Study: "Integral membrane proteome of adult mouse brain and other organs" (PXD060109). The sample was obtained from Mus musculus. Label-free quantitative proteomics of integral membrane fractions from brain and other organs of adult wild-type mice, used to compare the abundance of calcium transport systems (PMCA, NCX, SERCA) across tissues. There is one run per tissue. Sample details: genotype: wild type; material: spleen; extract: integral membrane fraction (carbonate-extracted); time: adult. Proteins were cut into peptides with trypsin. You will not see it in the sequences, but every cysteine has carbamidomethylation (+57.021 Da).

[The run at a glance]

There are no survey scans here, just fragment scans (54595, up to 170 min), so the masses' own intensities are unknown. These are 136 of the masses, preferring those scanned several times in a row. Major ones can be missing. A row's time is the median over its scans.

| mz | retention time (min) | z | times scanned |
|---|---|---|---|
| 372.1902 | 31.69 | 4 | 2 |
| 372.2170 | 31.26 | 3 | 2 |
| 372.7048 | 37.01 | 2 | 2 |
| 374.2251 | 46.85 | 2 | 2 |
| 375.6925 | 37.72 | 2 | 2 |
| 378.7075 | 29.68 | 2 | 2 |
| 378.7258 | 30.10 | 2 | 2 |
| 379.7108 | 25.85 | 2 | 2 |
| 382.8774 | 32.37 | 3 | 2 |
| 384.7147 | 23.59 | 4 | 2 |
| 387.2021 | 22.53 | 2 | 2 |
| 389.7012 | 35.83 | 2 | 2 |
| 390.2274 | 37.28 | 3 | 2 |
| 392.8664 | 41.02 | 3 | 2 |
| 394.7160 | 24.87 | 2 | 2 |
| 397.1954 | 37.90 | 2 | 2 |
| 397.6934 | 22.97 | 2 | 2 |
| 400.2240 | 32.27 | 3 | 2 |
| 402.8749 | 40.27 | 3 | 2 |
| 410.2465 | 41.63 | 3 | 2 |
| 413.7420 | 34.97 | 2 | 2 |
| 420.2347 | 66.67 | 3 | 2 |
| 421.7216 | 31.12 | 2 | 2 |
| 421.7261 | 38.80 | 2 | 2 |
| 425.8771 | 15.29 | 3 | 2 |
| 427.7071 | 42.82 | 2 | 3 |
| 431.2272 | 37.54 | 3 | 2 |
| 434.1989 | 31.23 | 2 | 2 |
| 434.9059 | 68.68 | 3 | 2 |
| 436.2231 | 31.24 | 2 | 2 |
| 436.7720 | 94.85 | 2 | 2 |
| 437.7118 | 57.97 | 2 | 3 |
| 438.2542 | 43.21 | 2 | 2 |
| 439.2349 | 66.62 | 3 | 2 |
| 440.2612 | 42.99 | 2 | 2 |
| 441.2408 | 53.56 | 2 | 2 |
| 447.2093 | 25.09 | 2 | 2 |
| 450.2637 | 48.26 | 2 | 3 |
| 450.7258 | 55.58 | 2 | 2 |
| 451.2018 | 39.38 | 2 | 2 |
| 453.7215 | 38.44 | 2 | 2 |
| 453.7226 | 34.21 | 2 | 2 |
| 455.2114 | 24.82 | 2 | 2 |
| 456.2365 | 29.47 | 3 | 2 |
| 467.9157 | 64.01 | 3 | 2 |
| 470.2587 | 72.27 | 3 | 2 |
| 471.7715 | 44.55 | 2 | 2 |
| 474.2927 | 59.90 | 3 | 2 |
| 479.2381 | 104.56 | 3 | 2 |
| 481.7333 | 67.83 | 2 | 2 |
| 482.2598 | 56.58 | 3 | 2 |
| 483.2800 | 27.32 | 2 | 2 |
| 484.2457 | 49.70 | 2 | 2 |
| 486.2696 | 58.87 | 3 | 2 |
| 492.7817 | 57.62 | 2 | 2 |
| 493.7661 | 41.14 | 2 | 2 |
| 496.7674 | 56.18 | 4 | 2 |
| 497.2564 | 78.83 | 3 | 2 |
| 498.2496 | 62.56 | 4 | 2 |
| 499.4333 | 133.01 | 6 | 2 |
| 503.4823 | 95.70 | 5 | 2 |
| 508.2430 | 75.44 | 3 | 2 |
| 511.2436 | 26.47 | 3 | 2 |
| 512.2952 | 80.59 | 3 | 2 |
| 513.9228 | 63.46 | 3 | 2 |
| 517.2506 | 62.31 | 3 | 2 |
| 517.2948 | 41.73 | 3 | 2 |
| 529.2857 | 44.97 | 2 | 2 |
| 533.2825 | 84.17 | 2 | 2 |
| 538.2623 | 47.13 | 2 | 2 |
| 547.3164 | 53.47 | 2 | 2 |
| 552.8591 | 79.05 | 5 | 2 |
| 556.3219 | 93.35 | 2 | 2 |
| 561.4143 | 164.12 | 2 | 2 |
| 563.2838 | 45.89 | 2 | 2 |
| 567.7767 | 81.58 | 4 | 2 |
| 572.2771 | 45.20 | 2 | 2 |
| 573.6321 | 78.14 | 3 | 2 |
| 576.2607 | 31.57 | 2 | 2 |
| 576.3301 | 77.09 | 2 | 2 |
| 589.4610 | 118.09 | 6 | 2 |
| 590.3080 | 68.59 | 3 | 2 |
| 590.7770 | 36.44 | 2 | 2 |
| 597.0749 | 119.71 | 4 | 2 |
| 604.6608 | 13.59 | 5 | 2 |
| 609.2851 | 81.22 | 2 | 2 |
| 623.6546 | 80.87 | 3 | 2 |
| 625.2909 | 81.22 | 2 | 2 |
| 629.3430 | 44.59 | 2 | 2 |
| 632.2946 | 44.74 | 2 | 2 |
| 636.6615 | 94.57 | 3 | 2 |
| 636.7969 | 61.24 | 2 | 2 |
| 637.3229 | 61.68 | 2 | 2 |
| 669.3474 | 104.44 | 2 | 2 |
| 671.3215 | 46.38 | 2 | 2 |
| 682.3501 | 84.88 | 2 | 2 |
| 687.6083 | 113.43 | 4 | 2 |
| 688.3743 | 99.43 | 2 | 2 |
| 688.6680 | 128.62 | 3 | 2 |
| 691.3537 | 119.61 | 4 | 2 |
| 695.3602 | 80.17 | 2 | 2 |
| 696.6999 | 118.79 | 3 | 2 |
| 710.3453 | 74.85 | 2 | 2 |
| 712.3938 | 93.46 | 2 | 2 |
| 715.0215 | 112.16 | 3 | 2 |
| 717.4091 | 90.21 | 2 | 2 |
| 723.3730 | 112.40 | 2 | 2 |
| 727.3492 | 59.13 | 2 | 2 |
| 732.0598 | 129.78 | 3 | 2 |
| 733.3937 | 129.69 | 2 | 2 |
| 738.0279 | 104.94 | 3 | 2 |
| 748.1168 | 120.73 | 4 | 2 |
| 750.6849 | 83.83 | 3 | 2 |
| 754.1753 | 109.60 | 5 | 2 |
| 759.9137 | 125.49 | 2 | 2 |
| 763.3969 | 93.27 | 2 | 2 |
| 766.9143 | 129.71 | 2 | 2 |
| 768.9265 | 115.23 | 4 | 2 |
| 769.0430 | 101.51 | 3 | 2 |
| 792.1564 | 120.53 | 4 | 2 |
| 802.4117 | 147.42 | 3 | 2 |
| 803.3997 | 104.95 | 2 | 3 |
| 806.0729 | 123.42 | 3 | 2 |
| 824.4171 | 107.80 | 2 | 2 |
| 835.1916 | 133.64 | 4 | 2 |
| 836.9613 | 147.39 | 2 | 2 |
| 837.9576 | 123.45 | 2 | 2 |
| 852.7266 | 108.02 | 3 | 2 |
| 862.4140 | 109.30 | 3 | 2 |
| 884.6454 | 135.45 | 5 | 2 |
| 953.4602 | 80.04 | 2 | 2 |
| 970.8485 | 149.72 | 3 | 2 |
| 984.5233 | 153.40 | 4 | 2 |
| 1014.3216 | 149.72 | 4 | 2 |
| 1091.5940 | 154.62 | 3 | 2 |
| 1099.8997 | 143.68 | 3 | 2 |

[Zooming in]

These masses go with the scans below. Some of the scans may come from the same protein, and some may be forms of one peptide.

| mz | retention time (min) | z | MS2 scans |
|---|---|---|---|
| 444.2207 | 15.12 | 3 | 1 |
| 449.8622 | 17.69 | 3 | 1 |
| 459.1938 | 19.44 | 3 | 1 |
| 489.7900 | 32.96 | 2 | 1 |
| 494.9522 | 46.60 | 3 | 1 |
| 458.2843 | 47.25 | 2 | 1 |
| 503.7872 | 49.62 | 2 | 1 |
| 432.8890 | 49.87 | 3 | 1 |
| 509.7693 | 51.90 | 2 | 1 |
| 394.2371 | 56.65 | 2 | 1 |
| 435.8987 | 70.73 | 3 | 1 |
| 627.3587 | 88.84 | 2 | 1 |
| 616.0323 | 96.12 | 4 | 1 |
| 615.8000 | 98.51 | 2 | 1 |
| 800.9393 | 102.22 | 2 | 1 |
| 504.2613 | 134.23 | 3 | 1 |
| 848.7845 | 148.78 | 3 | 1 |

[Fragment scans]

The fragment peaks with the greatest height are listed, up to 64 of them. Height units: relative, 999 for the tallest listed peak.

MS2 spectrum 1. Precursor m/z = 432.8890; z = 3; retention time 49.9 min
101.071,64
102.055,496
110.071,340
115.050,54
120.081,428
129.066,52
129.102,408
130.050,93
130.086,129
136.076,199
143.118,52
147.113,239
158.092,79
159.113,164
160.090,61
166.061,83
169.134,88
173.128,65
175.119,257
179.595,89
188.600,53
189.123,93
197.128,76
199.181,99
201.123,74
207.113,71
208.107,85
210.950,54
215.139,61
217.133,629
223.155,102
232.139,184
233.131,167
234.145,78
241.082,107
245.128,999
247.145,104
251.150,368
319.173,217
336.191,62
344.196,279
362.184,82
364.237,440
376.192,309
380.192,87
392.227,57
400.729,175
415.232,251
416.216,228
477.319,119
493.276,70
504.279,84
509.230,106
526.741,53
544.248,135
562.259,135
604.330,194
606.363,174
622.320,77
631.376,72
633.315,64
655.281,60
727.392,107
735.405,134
Peptide: IIHLEEEGGSGR
How sure: near certain, 98%
Source protein: Diacylglycerol lipase-beta (Daglb, Q91WC9)
Peak annotations:
imm(E) 102.055
b3 364.237
imm(H) 110.071
y4 376.192
y1 175.119
y3 319.173
y2 232.139
b5 606.363
y6-H2O 544.248
y6 562.259
b6 735.405
b4 477.319
a2 199.181
y4-H2O 2+ 179.595
int(HLE) 380.192
y5-H2O 2+ 208.107
int(HLE-H2O) 362.184
y1-NH3 158.092
int(IHLE) 493.276
y3 2+ 160.090
y4 2+ 188.600
y10-H2O 2+ 526.741

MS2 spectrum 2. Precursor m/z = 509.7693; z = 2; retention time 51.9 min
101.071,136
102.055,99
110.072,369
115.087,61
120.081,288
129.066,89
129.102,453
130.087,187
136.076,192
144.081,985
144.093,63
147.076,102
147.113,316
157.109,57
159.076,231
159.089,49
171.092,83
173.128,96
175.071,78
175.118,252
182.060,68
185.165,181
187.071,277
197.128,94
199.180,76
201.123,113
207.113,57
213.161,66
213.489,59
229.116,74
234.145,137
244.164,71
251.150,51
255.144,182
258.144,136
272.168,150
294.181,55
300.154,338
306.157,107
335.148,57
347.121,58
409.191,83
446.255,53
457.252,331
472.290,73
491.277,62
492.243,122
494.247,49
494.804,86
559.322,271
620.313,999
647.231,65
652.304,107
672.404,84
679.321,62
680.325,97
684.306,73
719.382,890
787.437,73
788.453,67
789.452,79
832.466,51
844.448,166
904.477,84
Peptide: DAIVYGQPR
How sure: near certain, 99%
Source protein: Serine palmitoyltransferase 2 (Sptlc2, P97363)
Peak annotations:
y5 620.313
y6 719.382
b3 300.154
y4 457.252
b2 187.071
y1 175.118
a2 159.076
imm(Y) 136.076
y2-NH3 255.144
y2 272.168
imm(Q) 101.071
y1-H2O 157.109
y7 832.466

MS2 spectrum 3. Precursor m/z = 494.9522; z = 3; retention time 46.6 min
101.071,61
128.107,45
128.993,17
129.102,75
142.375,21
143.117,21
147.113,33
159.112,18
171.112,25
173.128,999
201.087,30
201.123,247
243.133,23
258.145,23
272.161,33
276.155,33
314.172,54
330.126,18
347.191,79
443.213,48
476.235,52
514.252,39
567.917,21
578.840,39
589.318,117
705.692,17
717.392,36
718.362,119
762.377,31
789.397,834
Peptide: none found

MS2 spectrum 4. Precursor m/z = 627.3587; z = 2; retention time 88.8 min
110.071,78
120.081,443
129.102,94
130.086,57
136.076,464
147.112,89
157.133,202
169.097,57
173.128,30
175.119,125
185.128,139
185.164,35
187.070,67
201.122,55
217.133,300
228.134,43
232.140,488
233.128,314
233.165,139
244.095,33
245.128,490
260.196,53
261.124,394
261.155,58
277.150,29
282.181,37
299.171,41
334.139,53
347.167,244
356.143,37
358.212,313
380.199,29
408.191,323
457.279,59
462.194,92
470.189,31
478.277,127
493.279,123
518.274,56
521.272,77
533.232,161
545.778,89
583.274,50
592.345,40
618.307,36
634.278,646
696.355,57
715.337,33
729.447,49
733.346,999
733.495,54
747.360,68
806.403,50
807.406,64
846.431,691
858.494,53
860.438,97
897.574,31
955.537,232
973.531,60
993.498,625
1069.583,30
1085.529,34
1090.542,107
Peptide: ALNPEENLIIK
How sure: very likely, 90%
Source protein: DNA damage-regulated autophagy modulator protein 2 (Dram2, Q9CR48)
Peak annotations:
y8 955.537
a2 157.133
b2 185.128
y8 2+ 478.277
y1-H2O 129.102
y1 147.112
y1-NH3 130.086
y7 858.494
y2 260.196
y6 729.447
b3 299.171
y9 1069.583

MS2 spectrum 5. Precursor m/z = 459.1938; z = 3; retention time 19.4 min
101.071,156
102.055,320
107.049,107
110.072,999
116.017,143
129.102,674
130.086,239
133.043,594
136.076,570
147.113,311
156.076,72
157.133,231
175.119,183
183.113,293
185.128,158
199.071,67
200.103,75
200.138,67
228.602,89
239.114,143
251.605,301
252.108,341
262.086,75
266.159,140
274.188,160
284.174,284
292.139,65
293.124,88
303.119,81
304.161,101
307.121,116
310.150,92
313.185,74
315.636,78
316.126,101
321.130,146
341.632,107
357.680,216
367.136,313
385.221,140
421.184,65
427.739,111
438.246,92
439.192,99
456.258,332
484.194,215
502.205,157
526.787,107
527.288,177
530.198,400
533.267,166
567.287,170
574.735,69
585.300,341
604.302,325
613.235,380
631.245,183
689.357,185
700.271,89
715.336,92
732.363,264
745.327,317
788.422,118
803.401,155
Peptide: HNSYT[Formyl]CEATHK
How sure: likely, 70%
Lower-ranked matches: [Formyl]-HNSYTCEATHK (long shot, 10%); HNS[Formyl]YTCEATHK (long shot, 10%)
The peaks do not settle the modification site.
Source protein: Igk protein (Igk, Q58EU8)
Peak annotations (top candidate):
imm(H) 110.072
y1-H2O 129.102
imm(C(cam)) 133.043
imm(Y) 136.076
b5-H2O 613.235
b2 252.108
y5 585.300
y4 456.258
imm(E) 102.055
y6 745.327
y1 147.113
b4 2+ 251.605
y2 284.174
y1-NH3 130.086
b4-H2O 484.194
b5 631.245
y5-H2O 567.287
b4 502.205
b3-H2O 321.130
int(TH) 239.114
y2-H2O 266.159
y3 385.221
b5-H2O 2+ 307.121
b5 2+ 316.126
int(EATH) 439.192
y4-H2O 438.246
int(ATH) 310.150
int(ATH-H2O) 292.139

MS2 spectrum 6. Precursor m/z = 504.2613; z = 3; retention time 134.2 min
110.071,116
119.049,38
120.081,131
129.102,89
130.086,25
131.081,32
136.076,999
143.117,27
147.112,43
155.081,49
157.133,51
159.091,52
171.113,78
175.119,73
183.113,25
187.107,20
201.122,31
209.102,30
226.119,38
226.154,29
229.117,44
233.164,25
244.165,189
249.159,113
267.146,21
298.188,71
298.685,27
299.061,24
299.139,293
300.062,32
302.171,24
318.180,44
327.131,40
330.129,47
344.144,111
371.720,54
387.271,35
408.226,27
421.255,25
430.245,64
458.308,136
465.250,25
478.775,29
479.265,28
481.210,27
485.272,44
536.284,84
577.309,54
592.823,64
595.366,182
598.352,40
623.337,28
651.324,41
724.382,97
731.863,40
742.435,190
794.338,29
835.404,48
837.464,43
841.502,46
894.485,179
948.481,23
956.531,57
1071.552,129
Peptide: YYIDDVFHALVR
How sure: near certain, 99%
Source protein: GTP-binding protein Rit1 (Rit1, P70426)
Peak annotations:
imm(Y) 136.076
a2 299.139
y6 742.435
y5 595.366
y4 458.308
imm(F) 120.081
y9 1071.552
imm(H) 110.071
int(IDD) 344.144
y9 2+ 536.284
y1 175.119
y5 2+ 298.188
y10 2+ 592.823
y8 956.531
y6 2+ 371.720
int(DDV) 330.129
y7 841.502
int(ID) 229.117
b2 327.131
y3 387.271
int(ID-CO) 201.122
int(HA) 209.102
y8 2+ 478.775
y7 2+ 421.255

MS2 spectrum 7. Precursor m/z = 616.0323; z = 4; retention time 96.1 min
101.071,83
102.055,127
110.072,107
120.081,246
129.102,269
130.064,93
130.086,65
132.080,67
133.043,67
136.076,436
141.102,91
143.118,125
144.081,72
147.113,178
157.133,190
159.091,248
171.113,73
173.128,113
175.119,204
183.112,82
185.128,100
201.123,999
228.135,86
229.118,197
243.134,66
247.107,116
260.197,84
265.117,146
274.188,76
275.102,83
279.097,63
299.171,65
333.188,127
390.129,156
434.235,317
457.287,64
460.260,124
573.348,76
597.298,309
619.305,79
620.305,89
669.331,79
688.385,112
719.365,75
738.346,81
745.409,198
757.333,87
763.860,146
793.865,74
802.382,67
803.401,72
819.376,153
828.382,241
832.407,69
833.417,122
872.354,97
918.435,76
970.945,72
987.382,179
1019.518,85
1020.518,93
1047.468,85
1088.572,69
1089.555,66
Peptide: DIEYDAVEGDQHNCHFASILK
How sure: very likely, 90%
Source protein: Diacylglycerol lipase-beta (Daglb, Q91WC9)
Peak annotations:
a2 201.123
imm(Y) 136.076
y1-H2O 129.102
imm(F) 120.081
y14 2+ 828.382
b2 229.118
y1 147.113
y14-H2O 2+ 819.376
y13 2+ 763.860
imm(E) 102.055
imm(H) 110.072
y2 260.197
imm(Q) 101.071
y17 2+ 970.945
imm(C(cam)) 133.043
y9 1089.555
y1-NH3 130.086

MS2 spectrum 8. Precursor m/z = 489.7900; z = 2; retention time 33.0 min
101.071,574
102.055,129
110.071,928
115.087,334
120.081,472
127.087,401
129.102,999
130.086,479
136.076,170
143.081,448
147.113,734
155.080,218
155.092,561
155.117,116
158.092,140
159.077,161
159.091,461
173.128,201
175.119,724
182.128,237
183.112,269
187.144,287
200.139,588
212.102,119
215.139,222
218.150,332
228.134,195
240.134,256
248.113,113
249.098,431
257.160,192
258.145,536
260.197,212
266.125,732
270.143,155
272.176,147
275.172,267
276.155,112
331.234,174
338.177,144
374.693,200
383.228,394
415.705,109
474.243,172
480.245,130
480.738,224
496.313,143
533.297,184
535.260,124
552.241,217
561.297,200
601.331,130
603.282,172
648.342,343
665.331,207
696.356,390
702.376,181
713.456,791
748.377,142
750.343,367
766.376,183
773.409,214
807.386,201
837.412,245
Peptide: HQPTAIIAK
How sure: near certain, 99%
Source protein: Transketolase (Tkt, P40142)
Peak annotations:
y1-H2O 129.102
imm(H) 110.071
y7 713.456
y1 147.113
b2 266.125
y2-H2O 200.139
imm(Q) 101.071
y1-NH3 130.086
b2-NH3 249.098
int(PTAI) 383.228
b6 648.342
y2 218.150
y3 331.234
int(PTA) 270.143
int(PTAII) 496.313
b5 535.260
b2-H2O 248.113

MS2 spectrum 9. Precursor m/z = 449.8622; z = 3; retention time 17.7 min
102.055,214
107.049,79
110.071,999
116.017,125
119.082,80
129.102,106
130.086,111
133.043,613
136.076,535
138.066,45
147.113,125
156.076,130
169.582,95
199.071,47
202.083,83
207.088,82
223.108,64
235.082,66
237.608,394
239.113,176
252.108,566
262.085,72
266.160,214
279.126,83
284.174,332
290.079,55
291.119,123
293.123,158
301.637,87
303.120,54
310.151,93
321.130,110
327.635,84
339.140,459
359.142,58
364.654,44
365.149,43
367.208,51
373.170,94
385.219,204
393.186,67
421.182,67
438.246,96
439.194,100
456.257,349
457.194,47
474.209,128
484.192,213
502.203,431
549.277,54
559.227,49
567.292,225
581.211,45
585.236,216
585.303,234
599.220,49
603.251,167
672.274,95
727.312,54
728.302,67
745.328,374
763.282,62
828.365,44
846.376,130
Peptide: HNSYTCEATHK
How sure: near certain, 99%
Source protein: Igk protein (Igk, Q58EU8)
Peak annotations:
imm(H) 110.071
imm(C(cam)) 133.043
b2 252.108
imm(Y) 136.076
b3 339.140
b4 502.203
y6 745.328
y4 456.257
y2 284.174
y5 585.303
y5-H2O 567.292
b5-H2O 585.236
y2-H2O 266.160
imm(E) 102.055
b4-H2O 484.192
y3 385.219
int(TH) 239.113
b5 603.251
b5-H2O 2+ 293.123
y7 846.376
a4 474.209
y1 147.113
y1-NH3 130.086
b3-H2O 321.130
y1-H2O 129.102
int(EATH) 439.194
y4-H2O 438.246
y6 2+ 373.170
int(ATH) 310.151
int(NS) 202.083
int(TC) 262.085
y6-NH3 728.302
b2-NH3 235.082
b6 763.282
int(CE) 290.079
y6-H2O 727.312
y3-H2O 367.208
y7-H2O 828.365
y6-NH3 2+ 364.654

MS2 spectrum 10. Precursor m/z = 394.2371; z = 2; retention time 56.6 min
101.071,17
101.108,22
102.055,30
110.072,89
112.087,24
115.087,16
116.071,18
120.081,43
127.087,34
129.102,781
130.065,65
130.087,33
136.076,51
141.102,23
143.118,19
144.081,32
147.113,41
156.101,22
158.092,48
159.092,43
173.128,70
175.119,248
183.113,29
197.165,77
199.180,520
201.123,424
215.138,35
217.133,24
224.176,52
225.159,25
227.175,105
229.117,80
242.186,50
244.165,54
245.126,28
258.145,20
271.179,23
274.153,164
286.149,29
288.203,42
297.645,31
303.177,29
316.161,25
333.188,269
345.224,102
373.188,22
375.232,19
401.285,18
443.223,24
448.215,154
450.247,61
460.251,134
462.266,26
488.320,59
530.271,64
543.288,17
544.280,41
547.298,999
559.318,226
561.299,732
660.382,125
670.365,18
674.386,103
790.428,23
Peptide: LILDSAR
How sure: near certain, 98%
Source protein: Transketolase (Tkt, P40142)
Peak annotations:
y5 561.299
a2 199.180
y3 333.188
y1 175.119
y4 448.215
b2 227.175
y6 674.386
y1-NH3 158.092
y3-NH3 316.161
imm(R-NH3) 112.087
y5-H2O 543.288

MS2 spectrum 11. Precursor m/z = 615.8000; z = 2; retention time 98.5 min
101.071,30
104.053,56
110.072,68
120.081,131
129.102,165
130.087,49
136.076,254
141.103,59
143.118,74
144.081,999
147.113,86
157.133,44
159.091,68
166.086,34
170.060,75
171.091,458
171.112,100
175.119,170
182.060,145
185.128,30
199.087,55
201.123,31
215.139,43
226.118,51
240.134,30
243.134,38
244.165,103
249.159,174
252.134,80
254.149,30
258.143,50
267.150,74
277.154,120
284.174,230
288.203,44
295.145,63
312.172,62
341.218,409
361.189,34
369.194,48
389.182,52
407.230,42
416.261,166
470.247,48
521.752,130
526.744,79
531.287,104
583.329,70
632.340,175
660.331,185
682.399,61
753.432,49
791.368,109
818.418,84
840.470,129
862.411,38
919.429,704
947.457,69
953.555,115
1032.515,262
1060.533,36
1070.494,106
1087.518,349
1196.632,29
Peptide: no reliable match

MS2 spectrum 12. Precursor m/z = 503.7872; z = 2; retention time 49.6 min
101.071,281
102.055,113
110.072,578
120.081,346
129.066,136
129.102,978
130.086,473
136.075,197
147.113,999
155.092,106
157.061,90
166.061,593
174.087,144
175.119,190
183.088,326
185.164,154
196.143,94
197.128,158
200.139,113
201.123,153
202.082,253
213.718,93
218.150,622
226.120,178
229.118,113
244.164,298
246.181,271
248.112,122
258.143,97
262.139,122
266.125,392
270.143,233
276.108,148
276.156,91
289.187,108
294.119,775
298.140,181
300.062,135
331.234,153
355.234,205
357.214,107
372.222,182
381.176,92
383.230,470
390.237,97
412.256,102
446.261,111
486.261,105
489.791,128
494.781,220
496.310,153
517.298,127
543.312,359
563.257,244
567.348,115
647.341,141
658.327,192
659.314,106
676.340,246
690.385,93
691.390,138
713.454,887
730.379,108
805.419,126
Compared with scan 8, this peptide measures about 27.99 Da heavier. Shared peaks include scan 8's y1, y2, y3 and y7. Moved by the same mass: scan 8's b2 to 294.119, b5 to 563.257, b6 to 676.340.
Peptide: [Formyl]-HQPTAIIAK
How sure: very likely, 90%
Source protein: Transketolase (Tkt, P40142)
Peak annotations:
y1 147.113
y1-H2O 129.102
y7 713.454
b2 294.119
y2 218.150
b1 166.061
imm(H) 110.072
y1-NH3 130.086
int(PTAI) 383.230
a2 266.125
imm(Q) 101.071
b6 676.340
b5 563.257
int(PTA) 270.143
parent-H2O 2+ 494.781
b6-H2O 658.327
int(QP) 226.120
y2-NH3 201.123
int(PTAII) 496.310
y3 331.234
b2-H2O 276.108
int(PTAIIA) 567.348
y2-H2O 200.139
b6-NH3 659.314
y8-H2O 2+ 412.256

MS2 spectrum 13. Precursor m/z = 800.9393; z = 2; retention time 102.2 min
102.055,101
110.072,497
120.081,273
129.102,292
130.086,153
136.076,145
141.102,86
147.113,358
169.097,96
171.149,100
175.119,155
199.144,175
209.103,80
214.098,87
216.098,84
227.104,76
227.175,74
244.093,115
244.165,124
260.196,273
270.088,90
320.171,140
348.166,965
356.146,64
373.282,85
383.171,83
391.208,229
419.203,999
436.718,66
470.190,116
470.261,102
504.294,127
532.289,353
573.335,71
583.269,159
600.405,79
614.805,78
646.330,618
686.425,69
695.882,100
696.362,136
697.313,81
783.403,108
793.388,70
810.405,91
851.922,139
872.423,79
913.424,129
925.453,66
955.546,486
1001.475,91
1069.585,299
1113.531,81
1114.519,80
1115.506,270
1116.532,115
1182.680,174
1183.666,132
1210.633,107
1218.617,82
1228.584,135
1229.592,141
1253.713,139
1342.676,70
Compared with scan 4, the neutral mass is about 347.16 Da heavier. Shared peaks include that scan's y1, y2, y8 and y9. Shifted by that mass: scan 4's b2 to 532.289 (b5 here), b3 to 646.330 (b6 here).
Peptide: [Gln->pyro-Glu]-QVHALNPEENLIIK
How sure: near certain, 99%
Source protein: DNA damage-regulated autophagy modulator protein 2 (Dram2, Q9CR48)
Peak annotations:
b4 419.203
b3 348.166
b6 646.330
imm(H) 110.072
y8 955.546
y1 147.113
b5 532.289
y9 1069.585
y1-H2O 129.102
y2 260.196
b10 1115.506
a4 391.208
y10 1182.680
int(PEENL) 583.269
y1-NH3 130.086
b11 isotope 1229.592
a3 320.171
y11 1253.713
b11 1228.584
a5 504.294
int(NPEE) 470.190
int(EN) 244.093
int(ENLI) 470.261
imm(E) 102.055
y12 2+ 695.882
b9 1001.475
y3 373.282
int(EN-CO) 216.098
int(HA) 209.103
y5 600.405
b8 872.423
b11 2+ 614.805
int(PE) 227.104
int(LI) 227.175
b8 2+ 436.718
int(PEE) 356.146

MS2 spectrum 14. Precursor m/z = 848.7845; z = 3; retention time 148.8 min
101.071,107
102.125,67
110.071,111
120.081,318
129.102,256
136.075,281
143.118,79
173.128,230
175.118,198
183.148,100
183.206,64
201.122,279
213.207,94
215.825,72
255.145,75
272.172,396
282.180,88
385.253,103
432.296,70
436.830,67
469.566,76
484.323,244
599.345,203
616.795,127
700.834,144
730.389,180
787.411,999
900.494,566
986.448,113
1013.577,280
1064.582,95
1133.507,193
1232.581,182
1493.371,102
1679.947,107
Peptide: SLYEYSKDFVVSLILGMDVIPR
How sure: near certain, 99%
Source protein: Diacylglycerol lipase-beta (Daglb, Q91WC9)
Peak annotations:
y7 787.411
y8 900.494
y2 272.172
imm(F) 120.081
imm(Y) 136.075
y9 1013.577
b2 201.122
y4 484.323
a2 173.128
y5 599.345
y1 175.118
b9 1133.507
b10 1232.581
y6 730.389
b12-H2O 2+ 700.834
b10 2+ 616.795
b8 986.448
y3 385.253
y2-NH3 255.145

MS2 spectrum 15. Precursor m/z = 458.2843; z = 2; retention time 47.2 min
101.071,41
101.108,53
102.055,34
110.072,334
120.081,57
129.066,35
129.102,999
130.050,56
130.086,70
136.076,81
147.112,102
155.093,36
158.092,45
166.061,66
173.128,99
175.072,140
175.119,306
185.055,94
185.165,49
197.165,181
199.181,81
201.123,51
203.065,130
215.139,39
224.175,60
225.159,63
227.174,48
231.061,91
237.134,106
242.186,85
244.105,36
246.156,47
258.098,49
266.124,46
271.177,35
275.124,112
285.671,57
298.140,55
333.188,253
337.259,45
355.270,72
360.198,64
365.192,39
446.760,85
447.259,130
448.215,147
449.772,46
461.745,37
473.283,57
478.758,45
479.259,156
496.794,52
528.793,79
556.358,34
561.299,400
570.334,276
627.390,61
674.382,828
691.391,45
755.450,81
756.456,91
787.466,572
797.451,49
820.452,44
Relative to scan 10, this peptide measures about 128.09 Da heavier. Shared peaks include scan 10's y1, y3, y4, y5 and y6. Moved by the same mass: that scan's b2 to 355.270 (b3 here).
Peptide: KLILDSAR
How sure: near certain, 99%
Source protein: Transketolase (Tkt, P40142)
Peak annotations:
y6 674.382
y7 787.466
y5 561.299
y1 175.119
y3 333.188
y4 448.215
b2 242.186
b3 355.270
b2-NH3 225.159
b2-H2O 224.175
a1 101.108
y2 246.156
parent-NH3 2+ 449.772
b3-H2O 337.259
y1-NH3 158.092

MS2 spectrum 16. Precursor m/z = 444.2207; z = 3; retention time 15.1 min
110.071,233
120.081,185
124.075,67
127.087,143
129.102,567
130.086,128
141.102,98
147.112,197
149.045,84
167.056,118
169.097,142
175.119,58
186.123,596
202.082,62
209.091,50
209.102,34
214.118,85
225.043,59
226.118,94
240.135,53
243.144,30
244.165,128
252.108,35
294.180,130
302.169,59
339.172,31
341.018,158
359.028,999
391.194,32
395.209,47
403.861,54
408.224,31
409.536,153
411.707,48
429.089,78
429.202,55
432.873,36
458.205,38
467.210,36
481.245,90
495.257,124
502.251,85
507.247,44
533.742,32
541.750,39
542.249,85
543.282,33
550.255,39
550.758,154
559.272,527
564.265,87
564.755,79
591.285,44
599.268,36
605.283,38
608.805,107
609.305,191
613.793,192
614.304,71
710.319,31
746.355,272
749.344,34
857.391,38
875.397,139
Peptide: NVNKEHNSNFK
How sure: near certain, 99%
Source protein: Beta-sarcoglycan (Sgcb, P82349)
Peak annotations:
a2 186.123
y1-H2O 129.102
y9 2+ 559.272
y6 746.355
imm(H) 110.071
y1 147.112
imm(F) 120.081
y9-NH3 2+ 550.758
y7 875.397
y2 294.180
y1-NH3 130.086
y4 495.257
y10 2+ 608.805
y8 2+ 502.251
b2 214.118
int(NS) 202.082
y7-H2O 2+ 429.202
y5-H2O 591.285
y7-H2O 857.391
int(HN) 252.108
y3-NH3 391.194
y3 408.224
int(NK) 243.144

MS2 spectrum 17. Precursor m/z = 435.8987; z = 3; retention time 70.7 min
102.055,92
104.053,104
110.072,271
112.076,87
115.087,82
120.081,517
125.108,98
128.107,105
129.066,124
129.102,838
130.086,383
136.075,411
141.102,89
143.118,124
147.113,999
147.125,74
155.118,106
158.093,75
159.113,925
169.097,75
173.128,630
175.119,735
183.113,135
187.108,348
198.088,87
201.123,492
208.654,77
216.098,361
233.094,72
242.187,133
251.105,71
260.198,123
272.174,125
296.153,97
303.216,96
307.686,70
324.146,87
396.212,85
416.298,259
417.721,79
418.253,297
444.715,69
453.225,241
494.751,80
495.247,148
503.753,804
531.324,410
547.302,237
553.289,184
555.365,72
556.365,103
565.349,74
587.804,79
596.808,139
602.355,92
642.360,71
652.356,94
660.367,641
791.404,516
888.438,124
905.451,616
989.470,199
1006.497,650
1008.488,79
Peptide: LSVTNMEDLKR
How sure: near certain, 99%
Source protein: Diacylglycerol lipase-beta (Daglb, Q91WC9)
Peak annotations:
int(SV-CO) 159.113
y8 2+ 503.753
y1 175.119
y8 1006.497
y5 660.367
a2 173.128
y7 905.451
y6 791.404
b2 201.123
y4 531.324
int(TN) 216.098
int(SV) 187.108
y3 416.298
y7 2+ 453.225
y8-NH3 989.470
y9 2+ 553.289
y8-NH3 2+ 495.247
y10 2+ 596.808
b2-H2O 183.113
int(LK) 242.187
y7-NH3 888.438
imm(M) 104.053
y2 303.216
imm(E) 102.055
int(TN-H2O) 198.088
y6 2+ 396.212
y8-H2O 2+ 494.751
y10-H2O 2+ 587.804
y3 2+ 208.654
int(SV-H2O) 169.097
y1-NH3 158.093
y5-H2O 642.360
y7-NH3 2+ 444.715

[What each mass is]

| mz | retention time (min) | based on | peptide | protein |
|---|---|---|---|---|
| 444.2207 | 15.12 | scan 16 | NVNKEHNSNFK | Sgcb |
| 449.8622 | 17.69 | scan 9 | HNSYTCEATHK | Igk |
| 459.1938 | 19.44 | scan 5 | HNSYT[Formyl]CEATHK (site uncertain) | Igk |
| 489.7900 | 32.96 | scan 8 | HQPTAIIAK | Tkt |
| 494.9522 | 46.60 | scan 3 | unknown | - |
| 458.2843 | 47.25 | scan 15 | KLILDSAR | Tkt |
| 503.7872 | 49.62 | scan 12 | [Formyl]-HQPTAIIAK | Tkt |
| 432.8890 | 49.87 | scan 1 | IIHLEEEGGSGR | Daglb |
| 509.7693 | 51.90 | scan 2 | DAIVYGQPR | Sptlc2 |
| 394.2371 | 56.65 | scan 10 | LILDSAR | Tkt |
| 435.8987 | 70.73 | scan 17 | LSVTNMEDLKR | Daglb |
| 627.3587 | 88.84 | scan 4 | ALNPEENLIIK | Dram2 |
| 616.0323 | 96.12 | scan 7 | DIEYDAVEGDQHNCHFASILK | Daglb |
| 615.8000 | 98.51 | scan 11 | unknown | - |
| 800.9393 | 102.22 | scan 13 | [Gln->pyro-Glu]-QVHALNPEENLIIK | Dram2 |
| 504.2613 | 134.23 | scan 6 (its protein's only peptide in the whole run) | YYIDDVFHALVR | Rit1 (rests on one peptide) |
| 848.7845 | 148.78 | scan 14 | SLYEYSKDFVVSLILGMDVIPR | Daglb |

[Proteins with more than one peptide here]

- Scans 1, 7, 14 and 17: 4 peptides of Diacylglycerol lipase-beta (Daglb, Q91WC9). These scans cover residues 315-335, 478-510 and 595-606 of its 669 residues.
- Scans 4 and 13: 2 peptides of DNA damage-regulated autophagy modulator protein 2 (Dram2, Q9CR48). These scans cover residues 77-90 of its 267 residues.
- Scans 8, 10, 12 and 15: 3 peptides of Transketolase (Tkt, P40142). These scans cover residues 233-241 and 543-550 of its 623 residues.